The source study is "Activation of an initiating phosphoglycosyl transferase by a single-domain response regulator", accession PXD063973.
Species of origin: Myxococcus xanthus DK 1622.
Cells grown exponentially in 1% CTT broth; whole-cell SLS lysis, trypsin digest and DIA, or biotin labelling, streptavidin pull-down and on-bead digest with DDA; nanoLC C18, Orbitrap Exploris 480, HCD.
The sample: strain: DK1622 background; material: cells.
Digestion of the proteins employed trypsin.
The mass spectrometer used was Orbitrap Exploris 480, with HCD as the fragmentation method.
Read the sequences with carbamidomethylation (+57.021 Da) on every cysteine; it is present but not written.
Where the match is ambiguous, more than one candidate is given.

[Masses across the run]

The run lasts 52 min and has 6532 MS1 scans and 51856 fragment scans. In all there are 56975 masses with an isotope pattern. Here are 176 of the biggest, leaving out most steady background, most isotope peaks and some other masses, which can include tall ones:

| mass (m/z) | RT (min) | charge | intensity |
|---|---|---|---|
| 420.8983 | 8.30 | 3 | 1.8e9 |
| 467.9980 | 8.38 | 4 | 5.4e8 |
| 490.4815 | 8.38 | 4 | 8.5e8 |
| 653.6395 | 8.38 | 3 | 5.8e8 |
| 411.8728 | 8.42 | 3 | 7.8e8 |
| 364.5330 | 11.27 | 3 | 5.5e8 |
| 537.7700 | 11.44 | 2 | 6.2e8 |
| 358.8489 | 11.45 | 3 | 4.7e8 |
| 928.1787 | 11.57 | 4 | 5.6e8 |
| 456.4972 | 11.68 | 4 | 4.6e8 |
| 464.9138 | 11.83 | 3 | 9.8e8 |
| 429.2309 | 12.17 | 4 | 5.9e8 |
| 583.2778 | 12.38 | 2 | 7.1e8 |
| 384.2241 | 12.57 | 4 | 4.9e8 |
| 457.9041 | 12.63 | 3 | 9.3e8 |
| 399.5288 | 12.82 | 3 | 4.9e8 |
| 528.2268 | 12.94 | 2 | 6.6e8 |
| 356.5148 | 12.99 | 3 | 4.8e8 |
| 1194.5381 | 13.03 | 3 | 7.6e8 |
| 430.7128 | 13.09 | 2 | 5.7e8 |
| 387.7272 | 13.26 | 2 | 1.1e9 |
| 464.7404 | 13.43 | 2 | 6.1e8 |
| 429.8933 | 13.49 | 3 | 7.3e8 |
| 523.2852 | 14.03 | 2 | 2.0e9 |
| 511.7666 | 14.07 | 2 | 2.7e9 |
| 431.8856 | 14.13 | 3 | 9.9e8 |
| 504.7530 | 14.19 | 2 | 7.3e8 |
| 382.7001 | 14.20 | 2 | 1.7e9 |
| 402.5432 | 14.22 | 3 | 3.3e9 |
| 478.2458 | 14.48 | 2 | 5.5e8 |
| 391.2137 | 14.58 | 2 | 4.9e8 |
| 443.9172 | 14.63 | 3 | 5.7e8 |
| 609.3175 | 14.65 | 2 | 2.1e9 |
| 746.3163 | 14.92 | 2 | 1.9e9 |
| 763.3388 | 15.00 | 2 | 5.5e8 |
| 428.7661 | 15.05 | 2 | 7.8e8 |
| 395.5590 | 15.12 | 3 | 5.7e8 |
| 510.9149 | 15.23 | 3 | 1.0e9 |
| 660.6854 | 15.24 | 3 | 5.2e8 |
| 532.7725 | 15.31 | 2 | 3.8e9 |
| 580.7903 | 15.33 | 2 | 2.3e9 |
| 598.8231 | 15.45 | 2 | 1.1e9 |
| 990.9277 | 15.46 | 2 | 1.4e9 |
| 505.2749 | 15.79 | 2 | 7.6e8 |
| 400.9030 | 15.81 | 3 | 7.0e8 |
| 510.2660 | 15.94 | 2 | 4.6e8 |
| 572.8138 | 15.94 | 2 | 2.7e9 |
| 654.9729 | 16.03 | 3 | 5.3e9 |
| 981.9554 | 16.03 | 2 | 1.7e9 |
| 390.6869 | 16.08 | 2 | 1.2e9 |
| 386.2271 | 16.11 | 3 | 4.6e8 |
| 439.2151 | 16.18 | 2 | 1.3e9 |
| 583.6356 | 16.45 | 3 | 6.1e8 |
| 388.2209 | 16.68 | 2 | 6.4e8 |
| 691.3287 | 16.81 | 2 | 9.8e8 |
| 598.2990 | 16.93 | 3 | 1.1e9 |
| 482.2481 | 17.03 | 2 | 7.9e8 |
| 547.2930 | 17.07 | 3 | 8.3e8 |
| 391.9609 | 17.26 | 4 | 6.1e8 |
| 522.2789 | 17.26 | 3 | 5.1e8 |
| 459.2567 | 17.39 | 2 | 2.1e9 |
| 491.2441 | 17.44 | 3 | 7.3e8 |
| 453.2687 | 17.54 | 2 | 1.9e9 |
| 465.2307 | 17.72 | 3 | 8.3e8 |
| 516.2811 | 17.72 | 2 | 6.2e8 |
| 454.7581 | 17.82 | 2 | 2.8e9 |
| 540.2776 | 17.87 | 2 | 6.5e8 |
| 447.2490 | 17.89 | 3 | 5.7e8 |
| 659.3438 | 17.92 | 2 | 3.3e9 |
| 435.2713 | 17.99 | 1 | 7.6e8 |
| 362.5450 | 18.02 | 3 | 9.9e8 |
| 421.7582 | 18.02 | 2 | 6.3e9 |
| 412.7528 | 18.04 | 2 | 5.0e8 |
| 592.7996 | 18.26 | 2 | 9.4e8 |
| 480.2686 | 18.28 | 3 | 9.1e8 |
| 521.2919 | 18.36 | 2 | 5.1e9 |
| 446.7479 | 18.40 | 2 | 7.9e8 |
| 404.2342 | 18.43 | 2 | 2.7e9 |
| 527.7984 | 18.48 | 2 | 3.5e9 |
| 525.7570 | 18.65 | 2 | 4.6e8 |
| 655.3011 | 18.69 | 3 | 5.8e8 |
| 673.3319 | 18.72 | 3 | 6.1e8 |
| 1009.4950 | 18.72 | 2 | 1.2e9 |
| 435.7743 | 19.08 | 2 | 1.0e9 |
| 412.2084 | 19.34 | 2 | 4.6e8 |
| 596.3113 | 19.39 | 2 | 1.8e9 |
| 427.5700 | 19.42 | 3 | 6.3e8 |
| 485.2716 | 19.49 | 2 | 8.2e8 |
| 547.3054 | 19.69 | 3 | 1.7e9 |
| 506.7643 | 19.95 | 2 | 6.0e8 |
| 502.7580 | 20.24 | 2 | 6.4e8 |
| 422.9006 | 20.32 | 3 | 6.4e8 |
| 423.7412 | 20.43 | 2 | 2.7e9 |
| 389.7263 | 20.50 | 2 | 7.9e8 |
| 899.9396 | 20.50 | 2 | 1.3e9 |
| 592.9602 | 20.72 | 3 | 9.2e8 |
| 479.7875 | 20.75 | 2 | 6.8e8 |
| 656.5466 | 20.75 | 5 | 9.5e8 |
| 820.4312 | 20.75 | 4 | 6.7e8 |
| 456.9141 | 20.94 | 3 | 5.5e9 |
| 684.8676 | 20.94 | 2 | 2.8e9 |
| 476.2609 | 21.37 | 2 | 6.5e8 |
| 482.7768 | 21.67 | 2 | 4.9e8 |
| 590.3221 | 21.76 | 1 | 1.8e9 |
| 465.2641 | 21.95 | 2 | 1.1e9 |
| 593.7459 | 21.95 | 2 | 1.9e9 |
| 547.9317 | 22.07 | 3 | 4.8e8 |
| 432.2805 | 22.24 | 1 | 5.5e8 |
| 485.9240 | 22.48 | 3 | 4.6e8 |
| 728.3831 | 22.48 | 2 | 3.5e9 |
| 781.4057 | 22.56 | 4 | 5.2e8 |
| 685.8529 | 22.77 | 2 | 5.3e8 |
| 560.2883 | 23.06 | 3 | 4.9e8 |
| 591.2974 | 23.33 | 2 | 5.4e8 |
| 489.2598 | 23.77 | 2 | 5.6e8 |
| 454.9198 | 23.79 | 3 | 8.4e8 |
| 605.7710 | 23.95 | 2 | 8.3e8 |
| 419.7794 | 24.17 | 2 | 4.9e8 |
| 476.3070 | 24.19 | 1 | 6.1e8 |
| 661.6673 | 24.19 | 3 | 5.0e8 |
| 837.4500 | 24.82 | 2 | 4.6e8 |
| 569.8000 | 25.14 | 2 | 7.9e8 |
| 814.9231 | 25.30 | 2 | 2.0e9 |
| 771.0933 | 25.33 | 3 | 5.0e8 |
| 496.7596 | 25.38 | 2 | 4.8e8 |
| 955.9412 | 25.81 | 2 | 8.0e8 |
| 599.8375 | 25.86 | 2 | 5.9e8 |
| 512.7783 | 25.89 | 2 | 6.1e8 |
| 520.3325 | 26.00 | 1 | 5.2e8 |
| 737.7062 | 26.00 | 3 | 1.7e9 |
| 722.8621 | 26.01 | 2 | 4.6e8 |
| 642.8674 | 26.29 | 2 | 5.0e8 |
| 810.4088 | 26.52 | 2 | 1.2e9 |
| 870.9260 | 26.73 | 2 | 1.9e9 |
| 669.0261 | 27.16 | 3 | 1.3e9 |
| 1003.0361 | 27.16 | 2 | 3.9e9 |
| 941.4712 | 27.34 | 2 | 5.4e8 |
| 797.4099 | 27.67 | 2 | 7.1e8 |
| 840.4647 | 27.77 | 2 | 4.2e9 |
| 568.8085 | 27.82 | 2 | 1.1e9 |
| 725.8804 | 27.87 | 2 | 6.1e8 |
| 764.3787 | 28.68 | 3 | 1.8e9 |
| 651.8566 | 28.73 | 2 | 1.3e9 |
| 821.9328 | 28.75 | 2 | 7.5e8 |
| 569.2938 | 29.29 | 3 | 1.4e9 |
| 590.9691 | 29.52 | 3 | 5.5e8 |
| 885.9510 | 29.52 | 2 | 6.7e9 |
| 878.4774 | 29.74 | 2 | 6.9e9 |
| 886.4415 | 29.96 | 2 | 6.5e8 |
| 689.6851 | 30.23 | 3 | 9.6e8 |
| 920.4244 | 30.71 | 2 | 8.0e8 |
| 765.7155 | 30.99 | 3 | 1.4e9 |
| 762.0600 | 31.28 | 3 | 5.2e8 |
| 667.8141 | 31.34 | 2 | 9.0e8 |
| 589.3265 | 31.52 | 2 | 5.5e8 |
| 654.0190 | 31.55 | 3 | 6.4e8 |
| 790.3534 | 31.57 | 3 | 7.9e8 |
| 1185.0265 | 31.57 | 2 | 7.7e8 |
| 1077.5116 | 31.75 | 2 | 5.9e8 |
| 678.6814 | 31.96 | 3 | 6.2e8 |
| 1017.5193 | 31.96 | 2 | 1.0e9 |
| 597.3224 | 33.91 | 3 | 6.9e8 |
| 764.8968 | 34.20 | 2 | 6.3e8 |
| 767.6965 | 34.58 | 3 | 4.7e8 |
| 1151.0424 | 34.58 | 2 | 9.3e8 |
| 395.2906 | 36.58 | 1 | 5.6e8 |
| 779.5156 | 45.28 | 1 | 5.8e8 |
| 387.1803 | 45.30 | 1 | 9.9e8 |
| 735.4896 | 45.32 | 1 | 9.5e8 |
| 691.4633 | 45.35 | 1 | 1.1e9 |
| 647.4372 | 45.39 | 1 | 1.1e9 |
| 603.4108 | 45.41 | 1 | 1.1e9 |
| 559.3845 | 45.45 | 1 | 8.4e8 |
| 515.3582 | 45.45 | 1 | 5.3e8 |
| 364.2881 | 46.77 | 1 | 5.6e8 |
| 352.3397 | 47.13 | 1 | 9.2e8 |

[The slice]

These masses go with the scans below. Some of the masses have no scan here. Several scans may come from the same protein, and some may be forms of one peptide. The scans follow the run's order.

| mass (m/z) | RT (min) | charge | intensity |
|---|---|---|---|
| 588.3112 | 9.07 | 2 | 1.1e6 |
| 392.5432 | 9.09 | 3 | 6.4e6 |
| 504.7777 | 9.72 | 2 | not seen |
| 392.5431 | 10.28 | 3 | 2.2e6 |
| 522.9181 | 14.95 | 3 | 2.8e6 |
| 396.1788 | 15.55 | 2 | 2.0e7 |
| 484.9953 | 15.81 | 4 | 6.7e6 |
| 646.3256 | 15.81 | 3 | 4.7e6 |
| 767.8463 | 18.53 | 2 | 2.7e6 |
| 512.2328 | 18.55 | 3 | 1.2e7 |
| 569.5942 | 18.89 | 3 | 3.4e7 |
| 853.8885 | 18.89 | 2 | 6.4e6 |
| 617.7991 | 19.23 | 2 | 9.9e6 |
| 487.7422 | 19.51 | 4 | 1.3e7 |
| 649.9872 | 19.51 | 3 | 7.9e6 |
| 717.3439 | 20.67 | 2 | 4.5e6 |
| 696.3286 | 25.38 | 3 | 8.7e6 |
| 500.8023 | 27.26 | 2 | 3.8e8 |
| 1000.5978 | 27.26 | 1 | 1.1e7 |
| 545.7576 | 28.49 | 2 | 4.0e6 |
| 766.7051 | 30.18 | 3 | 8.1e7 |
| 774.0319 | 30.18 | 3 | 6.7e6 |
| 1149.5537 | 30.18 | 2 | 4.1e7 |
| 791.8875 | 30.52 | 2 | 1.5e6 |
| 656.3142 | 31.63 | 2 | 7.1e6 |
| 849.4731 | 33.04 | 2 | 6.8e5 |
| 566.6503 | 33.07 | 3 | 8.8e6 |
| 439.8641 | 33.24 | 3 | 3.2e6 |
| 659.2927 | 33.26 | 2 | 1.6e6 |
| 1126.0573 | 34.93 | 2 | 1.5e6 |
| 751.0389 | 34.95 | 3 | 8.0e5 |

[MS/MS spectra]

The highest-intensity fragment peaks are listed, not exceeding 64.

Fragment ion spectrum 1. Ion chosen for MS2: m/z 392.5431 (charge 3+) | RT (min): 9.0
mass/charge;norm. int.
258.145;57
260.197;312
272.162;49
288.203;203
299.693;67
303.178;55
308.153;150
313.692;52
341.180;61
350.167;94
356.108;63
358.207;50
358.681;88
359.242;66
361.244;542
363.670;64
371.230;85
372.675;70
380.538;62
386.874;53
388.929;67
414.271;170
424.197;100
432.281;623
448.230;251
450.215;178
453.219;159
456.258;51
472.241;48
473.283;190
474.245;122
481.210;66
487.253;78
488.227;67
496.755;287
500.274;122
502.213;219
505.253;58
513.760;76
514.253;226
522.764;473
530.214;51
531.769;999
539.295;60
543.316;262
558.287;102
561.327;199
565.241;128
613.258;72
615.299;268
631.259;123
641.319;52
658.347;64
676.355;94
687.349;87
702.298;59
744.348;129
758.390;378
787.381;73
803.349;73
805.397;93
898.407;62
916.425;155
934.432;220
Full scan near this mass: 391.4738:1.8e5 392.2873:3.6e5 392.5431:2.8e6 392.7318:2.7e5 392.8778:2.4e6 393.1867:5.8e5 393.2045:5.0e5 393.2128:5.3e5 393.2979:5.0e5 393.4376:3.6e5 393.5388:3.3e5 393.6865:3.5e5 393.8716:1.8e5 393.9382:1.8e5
Sequences that fit:
1. IKEEDEATLK	confident
Protein: Antifreeze protein (MXAN_5582, Q1D0V2)
Peak labels: 258.145 [internal KE], 260.197 [y2], 272.162 [y5-H2O 2+], 308.153 [b5 2+], 361.244 [y3], 363.670 [b6-H2O 2+], 371.230 [b3], 372.675 [b6 2+], 414.271 [y4-H2O], 432.281 [y4], 500.274 [b4], 502.213 [internal KEED], 522.764 [y9-H2O 2+], 531.769 [y9 2+], 543.316 [y5-H2O], 561.327 [y5], 615.299 [b5], 658.347 [y6-H2O], 676.355 [y6], 744.348 [b6], 787.381 [y7-H2O], 805.397 [y7], 898.407 [b8-H2O], 916.425 [b8], 934.432 [y8]

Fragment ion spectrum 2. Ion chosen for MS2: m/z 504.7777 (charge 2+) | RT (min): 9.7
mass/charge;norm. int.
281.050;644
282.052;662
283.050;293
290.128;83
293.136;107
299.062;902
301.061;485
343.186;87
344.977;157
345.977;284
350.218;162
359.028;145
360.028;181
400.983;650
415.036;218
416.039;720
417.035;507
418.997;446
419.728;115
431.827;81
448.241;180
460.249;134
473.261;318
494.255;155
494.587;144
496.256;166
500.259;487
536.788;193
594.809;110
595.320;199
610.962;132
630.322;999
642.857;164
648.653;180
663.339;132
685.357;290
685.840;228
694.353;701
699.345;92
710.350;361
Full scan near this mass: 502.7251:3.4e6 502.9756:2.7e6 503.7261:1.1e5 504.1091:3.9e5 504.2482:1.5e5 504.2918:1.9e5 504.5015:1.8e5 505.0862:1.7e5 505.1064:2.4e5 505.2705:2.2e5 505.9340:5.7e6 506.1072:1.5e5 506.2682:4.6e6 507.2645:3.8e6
Sequences that fit:
1. LGKDVAYSR	probable
Protein: Antifreeze protein (MXAN_5582, Q1D0V2)
Peak labels: 419.728 [y7 2+], 448.241 [y8 2+], 496.256 [y4], 595.320 [y5], 710.350 [y6]

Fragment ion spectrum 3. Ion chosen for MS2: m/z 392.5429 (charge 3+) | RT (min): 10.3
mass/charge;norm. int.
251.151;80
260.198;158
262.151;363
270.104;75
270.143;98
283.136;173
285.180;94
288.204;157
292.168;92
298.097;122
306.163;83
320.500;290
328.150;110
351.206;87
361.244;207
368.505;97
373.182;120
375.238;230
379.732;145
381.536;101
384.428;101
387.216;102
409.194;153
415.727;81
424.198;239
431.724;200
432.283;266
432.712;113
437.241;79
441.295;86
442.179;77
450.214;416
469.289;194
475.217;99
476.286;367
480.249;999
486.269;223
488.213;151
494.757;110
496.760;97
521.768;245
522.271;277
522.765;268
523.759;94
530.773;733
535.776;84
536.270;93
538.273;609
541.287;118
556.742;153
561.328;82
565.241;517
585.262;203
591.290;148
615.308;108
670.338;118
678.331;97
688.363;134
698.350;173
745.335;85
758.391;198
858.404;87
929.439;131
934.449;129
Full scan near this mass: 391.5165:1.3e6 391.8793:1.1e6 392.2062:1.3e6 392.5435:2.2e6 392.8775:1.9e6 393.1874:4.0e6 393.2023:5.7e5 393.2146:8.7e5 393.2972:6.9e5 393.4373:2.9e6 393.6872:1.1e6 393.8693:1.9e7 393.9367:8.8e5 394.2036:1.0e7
The same precursor as scan 1. Recurring here: that scan's b5, y2, y3, y4, y5 and y8.
Sequences that fit:
1. IKEEDEATLK	likely
Protein: Antifreeze protein (MXAN_5582, Q1D0V2), if the peptide is right
Peak labels: 260.198 [y2], 361.244 [y3], 432.283 [y4], 450.214 [b8-NH3 2+], 522.765 [y9-H2O 2+], 561.328 [y5], 615.308 [b5], 934.449 [y8]

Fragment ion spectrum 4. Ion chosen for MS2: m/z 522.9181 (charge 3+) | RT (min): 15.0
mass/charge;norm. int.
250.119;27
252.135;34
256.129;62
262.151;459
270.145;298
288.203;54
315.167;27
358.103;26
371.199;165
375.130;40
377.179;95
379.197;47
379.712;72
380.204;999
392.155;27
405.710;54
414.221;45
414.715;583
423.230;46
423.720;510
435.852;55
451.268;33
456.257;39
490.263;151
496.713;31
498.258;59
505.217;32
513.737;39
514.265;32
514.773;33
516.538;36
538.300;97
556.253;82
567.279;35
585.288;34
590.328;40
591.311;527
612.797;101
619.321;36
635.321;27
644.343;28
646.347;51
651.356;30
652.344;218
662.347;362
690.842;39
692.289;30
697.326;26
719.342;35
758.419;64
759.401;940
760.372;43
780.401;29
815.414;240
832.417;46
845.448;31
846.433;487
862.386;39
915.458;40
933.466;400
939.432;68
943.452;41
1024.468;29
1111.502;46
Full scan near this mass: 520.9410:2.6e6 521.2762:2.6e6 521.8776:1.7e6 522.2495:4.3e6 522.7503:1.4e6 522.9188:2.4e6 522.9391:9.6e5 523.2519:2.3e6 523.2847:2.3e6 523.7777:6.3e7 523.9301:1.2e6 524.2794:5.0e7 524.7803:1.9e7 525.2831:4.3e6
Sequences that fit:
1. DAGVLSDEEYNAKR	probable
Protein: Antifreeze protein (MXAN_5582, Q1D0V2)
Peak labels: 556.253 [y9 2+], 612.797 [y10 2+], 651.356 [y5], 690.842 [y12 2+], 780.401 [y6], 1024.468 [y8], 1111.502 [y9]

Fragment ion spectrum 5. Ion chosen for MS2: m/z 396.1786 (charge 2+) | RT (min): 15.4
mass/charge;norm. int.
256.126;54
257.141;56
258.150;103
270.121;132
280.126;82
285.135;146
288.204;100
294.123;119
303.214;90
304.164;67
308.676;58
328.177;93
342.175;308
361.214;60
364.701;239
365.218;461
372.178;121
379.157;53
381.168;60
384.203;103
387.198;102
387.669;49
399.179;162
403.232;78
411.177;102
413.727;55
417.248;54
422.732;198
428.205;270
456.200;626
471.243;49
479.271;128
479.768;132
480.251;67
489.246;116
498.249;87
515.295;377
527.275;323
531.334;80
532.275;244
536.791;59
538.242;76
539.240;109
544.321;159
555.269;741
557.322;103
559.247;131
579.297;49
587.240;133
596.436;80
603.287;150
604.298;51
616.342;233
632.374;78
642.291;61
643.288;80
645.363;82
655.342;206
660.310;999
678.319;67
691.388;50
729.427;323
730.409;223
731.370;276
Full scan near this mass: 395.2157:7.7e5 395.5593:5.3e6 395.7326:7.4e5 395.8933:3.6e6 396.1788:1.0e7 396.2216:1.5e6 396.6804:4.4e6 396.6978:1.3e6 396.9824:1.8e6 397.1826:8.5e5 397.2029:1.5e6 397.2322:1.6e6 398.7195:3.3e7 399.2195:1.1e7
Sequences that fit:
1. MGNFHVS	confident
Protein: Antifreeze protein (MXAN_5582, Q1D0V2)
Peak labels: 294.123 [b5 2+], 342.175 [y3], 387.669 [parent-NH3 2+], 489.246 [y4], 559.247 [a5], 587.240 [b5], 603.287 [y5], 643.288 [y6-NH3], 660.310 [y6]

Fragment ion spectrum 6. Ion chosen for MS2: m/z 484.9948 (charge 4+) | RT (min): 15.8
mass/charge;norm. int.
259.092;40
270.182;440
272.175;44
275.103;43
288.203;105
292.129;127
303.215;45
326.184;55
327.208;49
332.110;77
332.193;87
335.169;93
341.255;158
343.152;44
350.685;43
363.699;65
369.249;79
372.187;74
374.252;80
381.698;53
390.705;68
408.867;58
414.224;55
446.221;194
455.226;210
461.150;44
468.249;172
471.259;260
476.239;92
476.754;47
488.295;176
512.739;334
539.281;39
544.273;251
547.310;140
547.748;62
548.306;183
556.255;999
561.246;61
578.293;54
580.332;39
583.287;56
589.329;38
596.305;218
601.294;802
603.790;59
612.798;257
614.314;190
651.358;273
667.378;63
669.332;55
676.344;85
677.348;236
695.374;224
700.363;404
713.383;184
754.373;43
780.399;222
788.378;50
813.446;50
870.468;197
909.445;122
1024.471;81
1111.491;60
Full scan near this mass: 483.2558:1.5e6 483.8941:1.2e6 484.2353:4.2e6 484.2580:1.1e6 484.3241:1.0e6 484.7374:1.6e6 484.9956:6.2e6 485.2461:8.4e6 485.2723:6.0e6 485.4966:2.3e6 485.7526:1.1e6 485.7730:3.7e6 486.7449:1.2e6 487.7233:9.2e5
Compared with scan 4, the neutral mass is about 370.22 Da heavier. Recurring here: that scan's y5, y6, y8, y9 2+ and y10 2+.
Sequences that fit:
1. ELKDAGVLSDEEYNAKR	confident
Protein: Antifreeze protein (MXAN_5582, Q1D0V2)
Peak labels: 259.092 [internal EE], 270.182 [internal GVL], 303.215 [y2], 326.184 [y5 2+], 332.110 [internal SDE], 372.187 [internal KDAG], 374.252 [y3], 381.698 [y6-H2O 2+], 390.705 [y6 2+], 408.867 [y10 3+], 446.221 [y7-H2O 2+], 455.226 [y7 2+], 461.150 [internal SDEE], 468.249 [b4-H2O], 488.295 [y4], 512.739 [y8 2+], 539.281 [b5-H2O], 556.255 [y9 2+], 596.305 [b6-H2O], 603.790 [y10-H2O 2+], 612.798 [y10 2+], 614.314 [b6], 651.358 [y5], 695.374 [b7-H2O], 713.383 [b7], 780.399 [y6], 909.445 [y7], 1024.471 [y8]

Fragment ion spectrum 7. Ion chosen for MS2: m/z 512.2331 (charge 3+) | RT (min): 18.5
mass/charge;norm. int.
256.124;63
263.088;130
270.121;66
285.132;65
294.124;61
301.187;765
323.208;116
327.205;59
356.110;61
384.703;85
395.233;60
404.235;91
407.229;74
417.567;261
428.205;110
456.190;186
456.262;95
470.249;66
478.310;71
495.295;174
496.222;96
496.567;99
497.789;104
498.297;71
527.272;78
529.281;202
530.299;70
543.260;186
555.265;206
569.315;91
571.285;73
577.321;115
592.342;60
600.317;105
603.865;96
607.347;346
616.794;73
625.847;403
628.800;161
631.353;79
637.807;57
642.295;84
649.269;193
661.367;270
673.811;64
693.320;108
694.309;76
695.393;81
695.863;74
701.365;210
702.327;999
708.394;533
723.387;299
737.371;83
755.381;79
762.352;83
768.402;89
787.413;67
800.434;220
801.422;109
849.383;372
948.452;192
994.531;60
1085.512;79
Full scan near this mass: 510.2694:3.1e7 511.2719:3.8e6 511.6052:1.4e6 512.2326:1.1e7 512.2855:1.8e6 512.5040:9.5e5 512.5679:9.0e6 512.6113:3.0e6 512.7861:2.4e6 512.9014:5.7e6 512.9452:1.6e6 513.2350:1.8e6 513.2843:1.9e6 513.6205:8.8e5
Sequences that fit:
1. MGNFHVSIKEEDE	confident
Protein: Antifreeze protein (MXAN_5582, Q1D0V2)
Peak labels: 263.088 [y2], 294.124 [b5 2+], 543.260 [y9 2+], 616.794 [y10 2+], 649.269 [y5], 673.811 [y11 2+], 693.320 [y12-H2O 2+], 702.327 [y12 2+], 762.352 [y6], 849.383 [y7], 948.452 [y8], 1085.512 [y9]

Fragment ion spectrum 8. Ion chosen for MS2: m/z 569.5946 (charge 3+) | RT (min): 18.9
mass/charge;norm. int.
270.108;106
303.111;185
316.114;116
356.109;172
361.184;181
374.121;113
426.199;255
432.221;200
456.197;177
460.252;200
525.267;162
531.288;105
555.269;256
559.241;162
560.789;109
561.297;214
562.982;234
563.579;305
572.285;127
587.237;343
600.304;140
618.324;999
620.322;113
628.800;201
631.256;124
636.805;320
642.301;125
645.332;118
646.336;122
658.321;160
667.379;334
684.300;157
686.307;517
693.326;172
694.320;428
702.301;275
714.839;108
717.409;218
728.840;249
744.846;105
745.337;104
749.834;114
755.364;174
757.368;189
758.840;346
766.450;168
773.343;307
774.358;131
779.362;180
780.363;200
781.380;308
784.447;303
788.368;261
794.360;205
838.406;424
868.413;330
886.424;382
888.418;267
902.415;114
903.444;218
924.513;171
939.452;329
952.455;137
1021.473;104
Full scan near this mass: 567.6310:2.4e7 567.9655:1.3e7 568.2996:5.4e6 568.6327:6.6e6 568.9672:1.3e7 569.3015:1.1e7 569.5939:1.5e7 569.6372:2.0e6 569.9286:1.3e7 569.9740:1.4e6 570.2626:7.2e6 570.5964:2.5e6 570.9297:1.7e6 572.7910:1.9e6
Sequences that fit:
1. MGNFHVSIKEEDEAT	confident
Protein: Antifreeze protein (MXAN_5582, Q1D0V2)
Peak labels: 303.111 [b3], 316.114 [internal DEA], 356.109 [internal EED-H2O], 374.121 [internal EED], 456.197 [internal GNFH], 559.241 [a5], 572.285 [b10 2+], 587.237 [b5], 636.805 [b11 2+], 686.307 [b6], 694.320 [b12 2+], 749.834 [b13-H2O 2+], 758.840 [b13 2+], 773.343 [b7], 779.362 [y14-H2O 2+], 788.368 [y14 2+], 794.360 [b14 2+], 868.413 [b8-H2O], 886.424 [b8], 1021.473 [y9]

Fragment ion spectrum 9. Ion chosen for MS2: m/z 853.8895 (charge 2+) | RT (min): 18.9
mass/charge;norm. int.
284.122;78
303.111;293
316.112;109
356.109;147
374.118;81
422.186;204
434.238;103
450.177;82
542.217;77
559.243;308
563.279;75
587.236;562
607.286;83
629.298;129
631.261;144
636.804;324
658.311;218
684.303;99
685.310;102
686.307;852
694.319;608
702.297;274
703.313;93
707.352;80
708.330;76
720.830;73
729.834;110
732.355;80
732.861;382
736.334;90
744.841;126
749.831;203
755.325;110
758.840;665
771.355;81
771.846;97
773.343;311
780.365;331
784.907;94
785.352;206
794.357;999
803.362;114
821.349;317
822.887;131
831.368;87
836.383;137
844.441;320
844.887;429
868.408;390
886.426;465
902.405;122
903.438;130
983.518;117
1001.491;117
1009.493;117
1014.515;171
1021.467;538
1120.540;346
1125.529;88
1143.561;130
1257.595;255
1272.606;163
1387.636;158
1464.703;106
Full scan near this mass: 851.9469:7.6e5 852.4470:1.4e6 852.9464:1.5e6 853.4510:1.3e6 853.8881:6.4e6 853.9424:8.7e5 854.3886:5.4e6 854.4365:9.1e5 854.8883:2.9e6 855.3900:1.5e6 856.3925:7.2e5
The same neutral mass as scan 8, at another charge and at about the same time. Recurring here: that scan's b6, b7, b8, b11 2+, b12 2+, b13 2+, b14 2+ and y9.
Sequences that fit:
1. MGNFHVSIKEEDEAT	confident
Protein: Antifreeze protein (MXAN_5582, Q1D0V2)
Peak labels: 303.111 [b3], 316.112 [internal DEA], 356.109 [internal EED-H2O], 374.118 [internal EED], 422.186 [a4], 450.177 [b4], 559.243 [a5], 563.279 [b10-H2O 2+], 587.236 [b5], 629.298 [y11 2+], 636.804 [b11 2+], 658.311 [a6], 685.310 [b12-H2O 2+], 686.307 [b6], 694.319 [b12 2+], 749.831 [b13-H2O 2+], 755.325 [b7-H2O], 758.840 [b13 2+], 773.343 [b7], 785.352 [b14-H2O 2+], 794.357 [b14 2+], 821.349 [y7], 844.887 [parent-H2O 2+], 868.408 [b8-H2O], 886.426 [b8], 1014.515 [b9], 1021.467 [y9], 1120.540 [y10], 1143.561 [b10], 1257.595 [y11], 1272.606 [b11], 1387.636 [b12]

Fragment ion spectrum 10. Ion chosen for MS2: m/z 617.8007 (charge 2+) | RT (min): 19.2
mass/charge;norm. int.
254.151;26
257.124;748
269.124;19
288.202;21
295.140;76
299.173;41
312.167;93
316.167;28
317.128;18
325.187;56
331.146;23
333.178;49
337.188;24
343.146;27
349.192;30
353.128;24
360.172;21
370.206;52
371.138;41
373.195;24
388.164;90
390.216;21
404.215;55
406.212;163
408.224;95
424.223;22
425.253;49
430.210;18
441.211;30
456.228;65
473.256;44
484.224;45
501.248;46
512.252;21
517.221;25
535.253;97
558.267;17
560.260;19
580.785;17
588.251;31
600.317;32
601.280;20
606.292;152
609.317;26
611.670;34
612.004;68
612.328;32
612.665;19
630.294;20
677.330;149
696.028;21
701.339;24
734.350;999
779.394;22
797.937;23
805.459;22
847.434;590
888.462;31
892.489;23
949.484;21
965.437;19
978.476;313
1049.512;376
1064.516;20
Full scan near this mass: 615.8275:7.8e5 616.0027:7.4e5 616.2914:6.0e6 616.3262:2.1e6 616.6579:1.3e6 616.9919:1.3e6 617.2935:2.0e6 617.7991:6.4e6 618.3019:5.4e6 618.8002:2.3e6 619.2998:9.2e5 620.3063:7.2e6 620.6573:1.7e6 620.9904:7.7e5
Sequences that fit:
1. GQAMLGAAEGMAK	confident
Protein: Antifreeze protein (MXAN_5582, Q1D0V2)
Peak labels: 257.124 [b3], 316.167 [internal AML], 331.146 [internal QAM], 349.192 [y3], 360.172 [a4], 371.138 [b4-NH3], 388.164 [b4], 406.212 [y4], 424.223 [y9 2+], 473.256 [a5], 484.224 [b5-NH3], 501.248 [b5], 535.253 [y5], 558.267 [b6], 606.292 [y6], 677.330 [y7], 734.350 [y8], 847.434 [y9], 978.476 [y10], 1049.512 [y11]

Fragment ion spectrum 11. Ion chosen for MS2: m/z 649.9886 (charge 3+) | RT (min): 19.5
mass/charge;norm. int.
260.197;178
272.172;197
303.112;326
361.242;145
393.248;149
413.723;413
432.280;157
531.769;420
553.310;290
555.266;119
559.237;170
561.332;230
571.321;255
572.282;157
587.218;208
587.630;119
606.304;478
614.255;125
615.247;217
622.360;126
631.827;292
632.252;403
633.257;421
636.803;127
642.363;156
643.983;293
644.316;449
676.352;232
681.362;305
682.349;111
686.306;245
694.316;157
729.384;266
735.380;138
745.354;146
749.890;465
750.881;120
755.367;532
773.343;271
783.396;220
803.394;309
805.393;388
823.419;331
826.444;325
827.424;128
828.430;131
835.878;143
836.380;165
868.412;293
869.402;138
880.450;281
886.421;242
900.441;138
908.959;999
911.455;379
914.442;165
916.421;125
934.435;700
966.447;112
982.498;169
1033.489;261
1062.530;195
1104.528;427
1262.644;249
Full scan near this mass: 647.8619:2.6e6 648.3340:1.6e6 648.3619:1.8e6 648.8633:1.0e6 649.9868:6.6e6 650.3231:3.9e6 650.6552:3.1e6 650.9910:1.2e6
Against scan 9, the neutral mass is about 241.18 Da heavier. Recurring here: scan 9's b3, b6, b7, b8, b11 2+ and b12 2+. Shifted by that mass, divided by the ion's charge: that scan's y7 to 1062.530 (y9 here), y9 to 1262.644 (y11 here), y11 2+ to 749.890 (y13 2+ here).
Sequences that fit:
1. MGNFHVSIKEEDEATLK	confident
Protein: Antifreeze protein (MXAN_5582, Q1D0V2)
Peak labels: 260.197 [y2], 303.112 [b3], 361.242 [y3], 432.280 [y4], 531.769 [y9 2+], 561.332 [y5], 572.282 [b10 2+], 606.304 [y16 3+], 631.827 [y11 2+], 636.803 [b11 2+], 643.983 [parent-H2O 3+], 644.316 [parent-NH3 3+], 676.352 [y6], 681.362 [y12 2+], 686.306 [b6], 694.316 [b12 2+], 749.890 [y13 2+], 773.343 [b7], 805.393 [y7], 823.419 [y14 2+], 835.878 [b15-H2O 2+], 836.380 [b15-NH3 2+], 868.412 [b8-H2O], 869.402 [b8-NH3], 880.450 [y15 2+], 886.421 [b8], 900.441 [y16-NH3 2+], 908.959 [y16 2+], 916.421 [y8-H2O], 934.435 [y8], 1062.530 [y9], 1262.644 [y11]

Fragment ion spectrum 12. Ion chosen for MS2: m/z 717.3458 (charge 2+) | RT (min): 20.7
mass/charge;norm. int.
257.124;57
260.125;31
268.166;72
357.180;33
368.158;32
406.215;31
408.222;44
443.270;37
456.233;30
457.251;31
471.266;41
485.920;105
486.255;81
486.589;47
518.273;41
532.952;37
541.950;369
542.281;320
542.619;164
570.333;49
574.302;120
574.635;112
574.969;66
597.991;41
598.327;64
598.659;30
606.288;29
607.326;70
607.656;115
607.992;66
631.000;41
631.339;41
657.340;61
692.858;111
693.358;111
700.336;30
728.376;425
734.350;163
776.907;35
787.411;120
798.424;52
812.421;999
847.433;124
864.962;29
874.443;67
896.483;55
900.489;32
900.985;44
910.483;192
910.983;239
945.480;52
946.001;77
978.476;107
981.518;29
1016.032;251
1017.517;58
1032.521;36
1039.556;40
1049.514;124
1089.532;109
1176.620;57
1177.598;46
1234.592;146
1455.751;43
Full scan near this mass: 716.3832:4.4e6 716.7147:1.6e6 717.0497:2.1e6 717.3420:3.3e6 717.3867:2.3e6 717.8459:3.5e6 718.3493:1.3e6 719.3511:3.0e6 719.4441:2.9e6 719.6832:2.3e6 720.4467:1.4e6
Relative to scan 10, this peptide measures about 199.09 Da heavier. The peaks in common include scan 10's y4, y6, y8, y9, y10 and y11. Moved by the same mass: that scan's b5 to 700.336 (b7 here).
Sequences that fit:
1. AQGQAMLGAAEGMAK	probable
Protein: Antifreeze protein (MXAN_5582, Q1D0V2)
Peak labels: 257.124 [b3], 368.158 [b4-NH3], 406.215 [y4], 606.288 [y6], 700.336 [b7], 734.350 [y8], 847.433 [y9], 978.476 [y10], 1049.514 [y11], 1234.592 [y13]

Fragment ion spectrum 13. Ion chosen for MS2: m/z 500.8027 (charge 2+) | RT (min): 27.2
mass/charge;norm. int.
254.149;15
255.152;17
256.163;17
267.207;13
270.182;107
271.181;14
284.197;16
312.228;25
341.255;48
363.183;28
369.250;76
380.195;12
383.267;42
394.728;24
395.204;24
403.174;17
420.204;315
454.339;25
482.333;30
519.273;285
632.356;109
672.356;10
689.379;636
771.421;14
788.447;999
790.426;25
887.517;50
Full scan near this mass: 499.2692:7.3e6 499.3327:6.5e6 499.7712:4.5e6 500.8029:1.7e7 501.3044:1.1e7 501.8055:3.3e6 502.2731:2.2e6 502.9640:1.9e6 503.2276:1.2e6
Sequences that fit:
1. LVVGLVGMGR	confident
Protein: Antifreeze protein (MXAN_5582, Q1D0V2)
Peak labels: 270.182 [internal VGL], 312.228 [b3], 341.255 [a4], 363.183 [y3], 369.250 [b4], 394.728 [y8 2+], 403.174 [y4-NH3], 420.204 [y4], 454.339 [a5], 482.333 [b5], 519.273 [y5], 632.356 [y6], 672.356 [y7-NH3], 689.379 [y7], 771.421 [y8-NH3], 788.447 [y8], 887.517 [y9]

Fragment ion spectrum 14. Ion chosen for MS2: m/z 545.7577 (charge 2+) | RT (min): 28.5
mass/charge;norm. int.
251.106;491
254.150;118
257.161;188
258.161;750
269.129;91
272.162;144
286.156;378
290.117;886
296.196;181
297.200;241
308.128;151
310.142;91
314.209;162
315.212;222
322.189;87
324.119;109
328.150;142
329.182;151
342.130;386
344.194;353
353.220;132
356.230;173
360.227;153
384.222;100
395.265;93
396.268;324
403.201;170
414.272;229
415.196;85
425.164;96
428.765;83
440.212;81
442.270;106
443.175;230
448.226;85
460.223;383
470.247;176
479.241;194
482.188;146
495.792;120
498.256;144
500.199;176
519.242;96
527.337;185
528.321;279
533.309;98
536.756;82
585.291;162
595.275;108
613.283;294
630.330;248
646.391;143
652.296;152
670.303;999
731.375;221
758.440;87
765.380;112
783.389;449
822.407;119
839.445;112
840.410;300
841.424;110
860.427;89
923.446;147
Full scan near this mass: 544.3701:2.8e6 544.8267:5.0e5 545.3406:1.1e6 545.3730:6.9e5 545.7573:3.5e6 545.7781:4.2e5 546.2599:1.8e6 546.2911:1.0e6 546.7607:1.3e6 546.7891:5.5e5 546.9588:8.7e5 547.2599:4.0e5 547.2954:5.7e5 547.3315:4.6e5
Sequences that fit:
1. DPETGLGIGTM	confident
Protein: Antifreeze protein (MXAN_5582, Q1D0V2)
Peak labels: 251.106 [y2], 254.150 [internal TGL-H2O], 272.162 [internal TGL], 290.117 [y3-H2O], 308.128 [y3], 310.142 [internal PET-H2O], 324.119 [b3-H2O], 328.150 [internal PET], 329.182 [internal TGLG], 342.130 [b3], 403.201 [y4-H2O], 425.164 [b4-H2O], 443.175 [b4], 460.223 [y5-H2O], 482.188 [b5-H2O], 498.256 [internal PETGL], 500.199 [b5], 536.756 [parent-H2O 2+], 585.291 [a6], 595.275 [b6-H2O], 613.283 [b6], 630.330 [y7-H2O], 652.296 [b7-H2O], 670.303 [b7], 731.375 [y8-H2O], 765.380 [b8-H2O], 783.389 [b8], 822.407 [b9-H2O], 840.410 [b9], 923.446 [b10-H2O]

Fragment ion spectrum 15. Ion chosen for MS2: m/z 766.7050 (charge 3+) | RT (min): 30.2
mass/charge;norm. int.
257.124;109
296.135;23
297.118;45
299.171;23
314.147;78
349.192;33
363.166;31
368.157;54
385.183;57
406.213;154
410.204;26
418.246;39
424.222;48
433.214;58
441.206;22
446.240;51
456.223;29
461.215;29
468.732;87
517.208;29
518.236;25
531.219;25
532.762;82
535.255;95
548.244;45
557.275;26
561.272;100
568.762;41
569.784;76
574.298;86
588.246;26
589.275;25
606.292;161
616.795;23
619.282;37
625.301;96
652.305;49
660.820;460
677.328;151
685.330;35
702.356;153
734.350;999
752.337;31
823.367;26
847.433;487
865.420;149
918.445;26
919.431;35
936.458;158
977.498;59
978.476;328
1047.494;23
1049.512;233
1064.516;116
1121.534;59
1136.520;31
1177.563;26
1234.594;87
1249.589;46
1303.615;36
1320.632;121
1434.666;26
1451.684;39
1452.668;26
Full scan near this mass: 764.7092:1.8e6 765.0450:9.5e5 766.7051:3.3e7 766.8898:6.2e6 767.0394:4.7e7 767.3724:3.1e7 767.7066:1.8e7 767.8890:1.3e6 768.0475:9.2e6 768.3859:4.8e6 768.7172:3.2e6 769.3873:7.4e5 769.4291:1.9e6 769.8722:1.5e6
Relative to scan 12, this peptide measures about 864.42 Da heavier. The peaks in common include that scan's y4, y6, y8, y9, y10, y11 and y13. Moved by the same mass: that scan's b3 to 1121.534 (b11 here).
Sequences that fit:
1. LAGGFQQYAQGQAMLGAAEGMAK	confident
Protein: Antifreeze protein (MXAN_5582, Q1D0V2)
Peak labels: 257.124 [internal QQ], 299.171 [b4], 314.147 [internal QGQ], 349.192 [y3], 363.166 [internal QYA], 385.183 [internal AQGQ], 406.213 [y4], 418.246 [a5], 424.222 [y9 2+], 446.240 [b5], 461.215 [internal GFQQ], 535.255 [y5], 557.275 [b6-NH3], 574.298 [b6], 606.292 [y6], 677.328 [y7], 685.330 [b7-NH3], 702.356 [b7], 734.350 [y8], 847.433 [y9], 865.420 [b8], 918.445 [b9-H2O], 919.431 [b9-NH3], 936.458 [b9], 978.476 [y10], 1047.494 [b10-NH3], 1049.512 [y11], 1064.516 [b10], 1121.534 [b11], 1177.563 [y12], 1234.594 [y13], 1249.589 [b12], 1303.615 [b13-NH3], 1320.632 [b13], 1451.684 [b14]

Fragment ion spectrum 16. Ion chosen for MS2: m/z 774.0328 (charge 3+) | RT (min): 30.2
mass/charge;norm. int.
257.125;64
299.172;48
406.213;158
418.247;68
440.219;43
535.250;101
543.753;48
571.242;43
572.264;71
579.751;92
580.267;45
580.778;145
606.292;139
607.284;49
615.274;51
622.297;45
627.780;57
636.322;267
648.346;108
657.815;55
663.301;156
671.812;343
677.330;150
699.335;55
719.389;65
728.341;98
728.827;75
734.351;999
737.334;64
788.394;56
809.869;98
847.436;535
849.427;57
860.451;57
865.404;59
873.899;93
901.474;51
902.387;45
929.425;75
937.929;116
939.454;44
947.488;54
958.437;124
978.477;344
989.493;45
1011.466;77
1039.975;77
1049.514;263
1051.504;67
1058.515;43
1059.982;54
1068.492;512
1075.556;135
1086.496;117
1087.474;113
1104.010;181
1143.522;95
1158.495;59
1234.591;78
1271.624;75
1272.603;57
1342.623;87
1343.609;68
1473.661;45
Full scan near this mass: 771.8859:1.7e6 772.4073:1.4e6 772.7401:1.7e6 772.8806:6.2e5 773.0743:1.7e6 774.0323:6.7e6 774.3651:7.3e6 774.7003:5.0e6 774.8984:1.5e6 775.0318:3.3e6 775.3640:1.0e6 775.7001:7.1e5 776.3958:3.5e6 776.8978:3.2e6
Sequences that fit: no reliable match

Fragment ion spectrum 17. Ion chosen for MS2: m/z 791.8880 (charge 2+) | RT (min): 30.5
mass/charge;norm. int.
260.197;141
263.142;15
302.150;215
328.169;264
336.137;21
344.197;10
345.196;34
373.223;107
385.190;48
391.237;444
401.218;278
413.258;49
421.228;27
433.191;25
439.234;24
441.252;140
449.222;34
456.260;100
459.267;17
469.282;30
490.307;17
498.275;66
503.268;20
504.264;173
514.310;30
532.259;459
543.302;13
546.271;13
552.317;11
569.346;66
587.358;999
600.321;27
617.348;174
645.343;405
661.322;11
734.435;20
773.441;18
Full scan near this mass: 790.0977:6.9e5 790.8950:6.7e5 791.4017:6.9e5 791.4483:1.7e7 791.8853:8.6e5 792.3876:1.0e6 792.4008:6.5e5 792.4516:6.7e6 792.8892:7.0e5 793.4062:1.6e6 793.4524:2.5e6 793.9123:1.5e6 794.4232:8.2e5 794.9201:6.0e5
Sequences that fit:
1. LAGGFQQYAQGQAML	possible
Protein: Antifreeze protein (MXAN_5582, Q1D0V2), if the peptide is right
Peak labels: 263.142 [y2]

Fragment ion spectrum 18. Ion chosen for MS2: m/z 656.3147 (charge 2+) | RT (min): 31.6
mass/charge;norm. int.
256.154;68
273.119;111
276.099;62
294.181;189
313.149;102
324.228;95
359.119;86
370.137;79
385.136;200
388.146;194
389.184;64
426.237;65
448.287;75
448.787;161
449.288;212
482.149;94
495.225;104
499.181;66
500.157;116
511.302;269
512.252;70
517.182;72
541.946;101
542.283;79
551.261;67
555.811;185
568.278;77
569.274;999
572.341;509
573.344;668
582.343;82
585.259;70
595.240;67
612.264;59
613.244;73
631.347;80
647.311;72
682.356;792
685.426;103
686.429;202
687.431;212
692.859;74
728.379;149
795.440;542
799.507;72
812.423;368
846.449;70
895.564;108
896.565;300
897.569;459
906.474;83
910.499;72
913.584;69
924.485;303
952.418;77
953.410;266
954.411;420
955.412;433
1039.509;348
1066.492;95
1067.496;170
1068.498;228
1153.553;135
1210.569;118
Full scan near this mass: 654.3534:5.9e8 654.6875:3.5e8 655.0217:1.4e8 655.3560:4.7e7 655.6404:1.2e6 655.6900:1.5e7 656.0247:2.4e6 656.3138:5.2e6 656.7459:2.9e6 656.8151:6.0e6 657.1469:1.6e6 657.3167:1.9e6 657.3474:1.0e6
Sequences that fit:
1. TGNDELLGW[+31.9898]FK	probable
Protein: Antifreeze protein (MXAN_5582, Q1D0V2)
Peak labels: 273.119 [b3], 294.181 [y2], 359.119 [internal NDE], 370.137 [b4-H2O], 388.146 [b4], 389.184 [internal LGW[+31.9898]], 495.225 [y3-NH3], 499.181 [b5-H2O], 500.157 [b5-NH3], 512.252 [y3], 551.261 [y4-H2O], 568.278 [y9-H2O 2+], 569.274 [y4], 612.264 [b6-H2O], 613.244 [b6-NH3], 647.311 [parent-H2O 2+], 682.356 [y5], 795.440 [y6], 906.474 [y7-H2O], 924.485 [y7], 1039.509 [y8], 1153.553 [y9], 1210.569 [y10]

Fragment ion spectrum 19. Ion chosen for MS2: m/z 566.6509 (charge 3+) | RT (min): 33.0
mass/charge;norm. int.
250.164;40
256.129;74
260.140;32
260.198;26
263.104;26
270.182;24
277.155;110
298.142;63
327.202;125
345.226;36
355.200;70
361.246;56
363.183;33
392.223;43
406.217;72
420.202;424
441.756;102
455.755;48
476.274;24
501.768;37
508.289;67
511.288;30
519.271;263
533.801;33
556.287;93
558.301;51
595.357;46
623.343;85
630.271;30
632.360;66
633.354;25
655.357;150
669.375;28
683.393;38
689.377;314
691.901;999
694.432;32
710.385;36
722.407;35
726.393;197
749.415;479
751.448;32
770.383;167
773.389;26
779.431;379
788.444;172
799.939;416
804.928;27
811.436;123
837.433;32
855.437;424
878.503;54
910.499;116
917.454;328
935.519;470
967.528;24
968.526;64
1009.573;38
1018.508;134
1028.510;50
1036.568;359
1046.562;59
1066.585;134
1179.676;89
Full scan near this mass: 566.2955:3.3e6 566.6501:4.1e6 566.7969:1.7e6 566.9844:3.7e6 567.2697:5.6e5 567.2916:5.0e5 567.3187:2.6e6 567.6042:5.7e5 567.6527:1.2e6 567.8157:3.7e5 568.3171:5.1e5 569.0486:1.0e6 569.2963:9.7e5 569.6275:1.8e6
Relative to scan 13, the neutral mass is about 697.34 Da heavier. The peaks in common include that scan's y3, y4, y5, y6, y7 and y8. Shifted by that mass: scan 13's b3 to 1009.573 (b9 here), b4 to 1066.585 (b10 here), b5 to 1179.676 (b11 here).
Sequences that fit:
1. VTDPERLVVGLVGMGR	confident
Protein: Antifreeze protein (MXAN_5582, Q1D0V2)
Peak labels: 260.140 [y5 2+], 270.182 [internal VGL], 298.142 [b3-H2O], 327.202 [internal GLVG], 363.183 [y3], 406.217 [b7 2+], 420.202 [y4], 455.755 [b8 2+], 519.271 [y5], 533.801 [b10 2+], 595.357 [internal PERLV], 632.360 [y6], 683.393 [y13-NH3 2+], 689.377 [y7], 691.901 [y13 2+], 749.415 [y14 2+], 788.444 [y8], 799.939 [y15 2+], 811.436 [b7], 910.499 [b8], 1009.573 [b9], 1066.585 [b10], 1179.676 [b11]
Looks chimeric with: LTFDFYGIR [z=2] - 345.226 [y3], 508.289 [y4], 655.357 [y5], 770.383 [y6], 917.454 [y7]

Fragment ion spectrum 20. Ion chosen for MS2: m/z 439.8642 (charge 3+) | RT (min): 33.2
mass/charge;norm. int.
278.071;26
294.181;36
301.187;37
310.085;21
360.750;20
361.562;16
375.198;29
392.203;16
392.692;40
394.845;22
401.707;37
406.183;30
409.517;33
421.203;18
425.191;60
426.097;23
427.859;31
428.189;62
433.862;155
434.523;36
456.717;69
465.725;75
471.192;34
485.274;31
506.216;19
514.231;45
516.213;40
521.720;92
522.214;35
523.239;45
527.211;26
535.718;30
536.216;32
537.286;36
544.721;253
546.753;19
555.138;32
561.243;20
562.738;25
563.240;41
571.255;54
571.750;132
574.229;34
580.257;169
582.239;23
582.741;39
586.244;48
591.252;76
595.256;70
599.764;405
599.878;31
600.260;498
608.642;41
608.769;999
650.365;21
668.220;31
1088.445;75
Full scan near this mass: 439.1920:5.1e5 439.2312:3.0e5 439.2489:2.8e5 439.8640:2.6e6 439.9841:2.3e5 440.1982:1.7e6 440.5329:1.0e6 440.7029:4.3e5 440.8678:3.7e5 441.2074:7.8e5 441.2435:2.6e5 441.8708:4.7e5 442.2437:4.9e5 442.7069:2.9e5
Sequences that fit:
1. TGNDELLGWFK plus a calcium ion in place of two protons (+37.947 Da), site not determined	probable
Protein: Antifreeze protein (MXAN_5582, Q1D0V2)
Peak labels: 294.181 [y2], 406.183 [y10 3+], 433.862 [parent-H2O 3+], 456.717 [y7-H2O 2+], 465.725 [y7 2+], 514.231 [y8-H2O 2+], 523.239 [y8 2+], 537.286 [y4], 555.138 [b5], 571.255 [y9-H2O 2+], 571.750 [y9-NH3 2+], 580.257 [y9 2+], 599.764 [y10-H2O 2+], 600.260 [y10-NH3 2+], 608.769 [y10 2+], 650.365 [y5], 668.220 [b6]

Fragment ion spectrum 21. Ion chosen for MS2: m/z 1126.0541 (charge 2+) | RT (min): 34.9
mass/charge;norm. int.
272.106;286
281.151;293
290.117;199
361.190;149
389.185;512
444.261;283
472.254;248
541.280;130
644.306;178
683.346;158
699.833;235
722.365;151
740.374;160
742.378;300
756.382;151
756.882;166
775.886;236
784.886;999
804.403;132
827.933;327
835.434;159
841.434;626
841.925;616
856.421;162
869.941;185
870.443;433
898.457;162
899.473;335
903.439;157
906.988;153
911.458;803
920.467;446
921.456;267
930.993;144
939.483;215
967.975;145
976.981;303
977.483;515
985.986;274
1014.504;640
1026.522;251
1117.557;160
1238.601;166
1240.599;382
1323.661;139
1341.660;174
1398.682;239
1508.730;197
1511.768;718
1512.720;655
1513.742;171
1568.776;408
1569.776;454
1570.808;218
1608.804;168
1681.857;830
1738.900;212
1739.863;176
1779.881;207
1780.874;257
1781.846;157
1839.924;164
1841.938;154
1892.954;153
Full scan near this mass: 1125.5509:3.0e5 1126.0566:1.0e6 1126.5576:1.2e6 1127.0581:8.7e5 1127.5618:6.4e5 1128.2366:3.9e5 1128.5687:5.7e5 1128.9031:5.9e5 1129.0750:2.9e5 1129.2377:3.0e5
Sequences that fit:
1. FGGPIGDVRDPETGLGIGTMVY	confident
Protein: Antifreeze protein (MXAN_5582, Q1D0V2)
Peak labels: 272.106 [internal GTM-H2O], 281.151 [y2], 290.117 [internal GTM], 389.185 [internal GTMV], 444.261 [a5], 472.254 [b5], 644.306 [b7], 683.346 [y6], 699.833 [b14 2+], 722.365 [y7-H2O], 740.374 [y7], 756.382 [b15 2+], 756.882 [b15 2+ iso1], 775.886 [b16-H2O 2+], 784.886 [b16 2+], 804.403 [y15 2+], 835.434 [y8-H2O], 841.434 [b17 2+], 869.941 [b18 2+], 899.473 [b9], 911.458 [b19-H2O 2+], 920.467 [b19 2+], 976.981 [b20-H2O 2+], 977.483 [b20-NH3 2+], 985.986 [b20 2+], 1014.504 [b10], 1026.522 [b21-H2O 2+], 1117.557 [parent-NH3 2+], 1240.599 [b12], 1341.660 [b13], 1398.682 [b14], 1508.730 [y14], 1511.768 [b15], 1568.776 [b16], 1569.776 [b16 iso1], 1681.857 [b17], 1738.900 [b18], 1779.881 [y17], 1780.874 [y17 iso1], 1839.924 [b19], 1892.954 [y18]

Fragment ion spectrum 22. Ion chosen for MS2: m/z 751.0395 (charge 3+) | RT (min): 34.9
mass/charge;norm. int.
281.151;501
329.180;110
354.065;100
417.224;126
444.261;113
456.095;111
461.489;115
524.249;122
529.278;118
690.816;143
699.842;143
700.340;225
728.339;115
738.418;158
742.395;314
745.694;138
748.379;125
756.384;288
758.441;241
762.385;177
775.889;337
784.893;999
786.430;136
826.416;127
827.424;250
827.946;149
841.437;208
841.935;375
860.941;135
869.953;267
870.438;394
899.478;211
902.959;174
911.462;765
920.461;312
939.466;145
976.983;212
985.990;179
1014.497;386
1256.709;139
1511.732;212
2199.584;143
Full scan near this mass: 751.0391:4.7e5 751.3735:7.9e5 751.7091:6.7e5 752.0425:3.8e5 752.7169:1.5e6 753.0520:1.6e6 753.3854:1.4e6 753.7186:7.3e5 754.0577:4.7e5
Same neutral mass as scan 21, at another charge and at about the same time. The peaks in common include that scan's b14 2+, b15 2+, b16 2+, b17 2+, b18 2+, b19 2+, b20 2+ and y2.
Sequences that fit:
1. FGGPIGDVRDPETGLGIGTMVY	probable
Protein: Antifreeze protein (MXAN_5582, Q1D0V2)
Peak labels: 281.151 [y2], 529.278 [b6], 699.842 [b14 2+], 700.340 [b14 2+ iso1], 756.384 [b15 2+], 775.889 [b16-H2O 2+], 784.893 [b16 2+], 841.437 [b17 2+], 841.935 [b17 2+ iso1], 860.941 [b18-H2O 2+], 869.953 [b18 2+], 899.478 [b9], 911.462 [b19-H2O 2+], 920.461 [b19 2+], 976.983 [b20-H2O 2+], 985.990 [b20 2+], 1014.497 [b10], 1511.732 [b15]

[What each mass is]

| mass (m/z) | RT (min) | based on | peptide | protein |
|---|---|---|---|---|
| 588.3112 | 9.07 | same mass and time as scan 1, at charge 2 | IKEEDEATLK | Antifreeze protein (Q1D0V2) |
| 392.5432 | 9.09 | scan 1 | IKEEDEATLK | Antifreeze protein (Q1D0V2) |
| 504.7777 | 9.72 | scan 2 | LGKDVAYSR | Antifreeze protein (Q1D0V2) |
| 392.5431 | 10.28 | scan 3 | IKEEDEATLK (uncertain) | Antifreeze protein (Q1D0V2), if the peptide is right |
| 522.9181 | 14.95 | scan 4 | DAGVLSDEEYNAKR | Antifreeze protein (Q1D0V2) |
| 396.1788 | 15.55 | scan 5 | MGNFHVS | Antifreeze protein (Q1D0V2) |
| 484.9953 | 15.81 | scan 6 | ELKDAGVLSDEEYNAKR | Antifreeze protein (Q1D0V2) |
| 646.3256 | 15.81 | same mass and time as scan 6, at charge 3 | ELKDAGVLSDEEYNAKR | Antifreeze protein (Q1D0V2) |
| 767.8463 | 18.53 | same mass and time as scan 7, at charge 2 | MGNFHVSIKEEDE | Antifreeze protein (Q1D0V2) |
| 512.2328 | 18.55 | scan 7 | MGNFHVSIKEEDE | Antifreeze protein (Q1D0V2) |
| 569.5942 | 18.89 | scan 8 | MGNFHVSIKEEDEAT | Antifreeze protein (Q1D0V2) |
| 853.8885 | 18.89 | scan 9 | MGNFHVSIKEEDEAT | Antifreeze protein (Q1D0V2) |
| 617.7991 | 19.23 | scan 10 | GQAMLGAAEGMAK | Antifreeze protein (Q1D0V2) |
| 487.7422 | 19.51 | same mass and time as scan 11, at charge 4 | MGNFHVSIKEEDEATLK | Antifreeze protein (Q1D0V2) |
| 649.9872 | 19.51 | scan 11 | MGNFHVSIKEEDEATLK | Antifreeze protein (Q1D0V2) |
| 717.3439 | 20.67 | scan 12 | AQGQAMLGAAEGMAK | Antifreeze protein (Q1D0V2) |
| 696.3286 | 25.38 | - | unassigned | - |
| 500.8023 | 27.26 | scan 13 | LVVGLVGMGR | Antifreeze protein (Q1D0V2) |
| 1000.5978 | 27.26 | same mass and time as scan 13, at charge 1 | LVVGLVGMGR | Antifreeze protein (Q1D0V2) |
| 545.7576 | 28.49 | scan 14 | DPETGLGIGTM | Antifreeze protein (Q1D0V2) |
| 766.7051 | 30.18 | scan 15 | LAGGFQQYAQGQAMLGAAEGMAK | Antifreeze protein (Q1D0V2) |
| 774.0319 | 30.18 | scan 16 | unassigned | - |
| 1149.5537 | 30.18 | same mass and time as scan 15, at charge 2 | LAGGFQQYAQGQAMLGAAEGMAK | Antifreeze protein (Q1D0V2) |
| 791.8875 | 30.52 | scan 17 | LAGGFQQYAQGQAML (uncertain) | Antifreeze protein (Q1D0V2), if the peptide is right |
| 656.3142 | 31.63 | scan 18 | TGNDELLGW[+31.9898]FK | Antifreeze protein (Q1D0V2) |
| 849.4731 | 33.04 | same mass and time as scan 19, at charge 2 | VTDPERLVVGLVGMGR | Antifreeze protein (Q1D0V2) |
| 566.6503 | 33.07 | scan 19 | VTDPERLVVGLVGMGR | Antifreeze protein (Q1D0V2) |
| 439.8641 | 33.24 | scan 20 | TGNDELLGWFK, carrying a calcium ion in place of two protons (+37.947 Da) at an undetermined site | Antifreeze protein (Q1D0V2) |
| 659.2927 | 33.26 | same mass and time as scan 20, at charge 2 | TGNDELLGWFK plus a calcium ion in place of two protons (+37.947 Da), site not determined | Antifreeze protein (Q1D0V2) |
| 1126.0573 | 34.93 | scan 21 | FGGPIGDVRDPETGLGIGTMVY | Antifreeze protein (Q1D0V2) |
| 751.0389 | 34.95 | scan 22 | FGGPIGDVRDPETGLGIGTMVY | Antifreeze protein (Q1D0V2) |

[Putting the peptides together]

- Scans 1, 2, 4, 5, 6, 7, 8, 9, 10, 11, 12, 13, 14, 15, 18, 19, 20, 21 and 22: 16 peptides of Antifreeze protein (MXAN_5582, Q1D0V2). These scans cover residues 106-127, 134-160, 216-232, 234-265 and 326-342 of its 349 residues. Scans 3 and 17 may belong here too.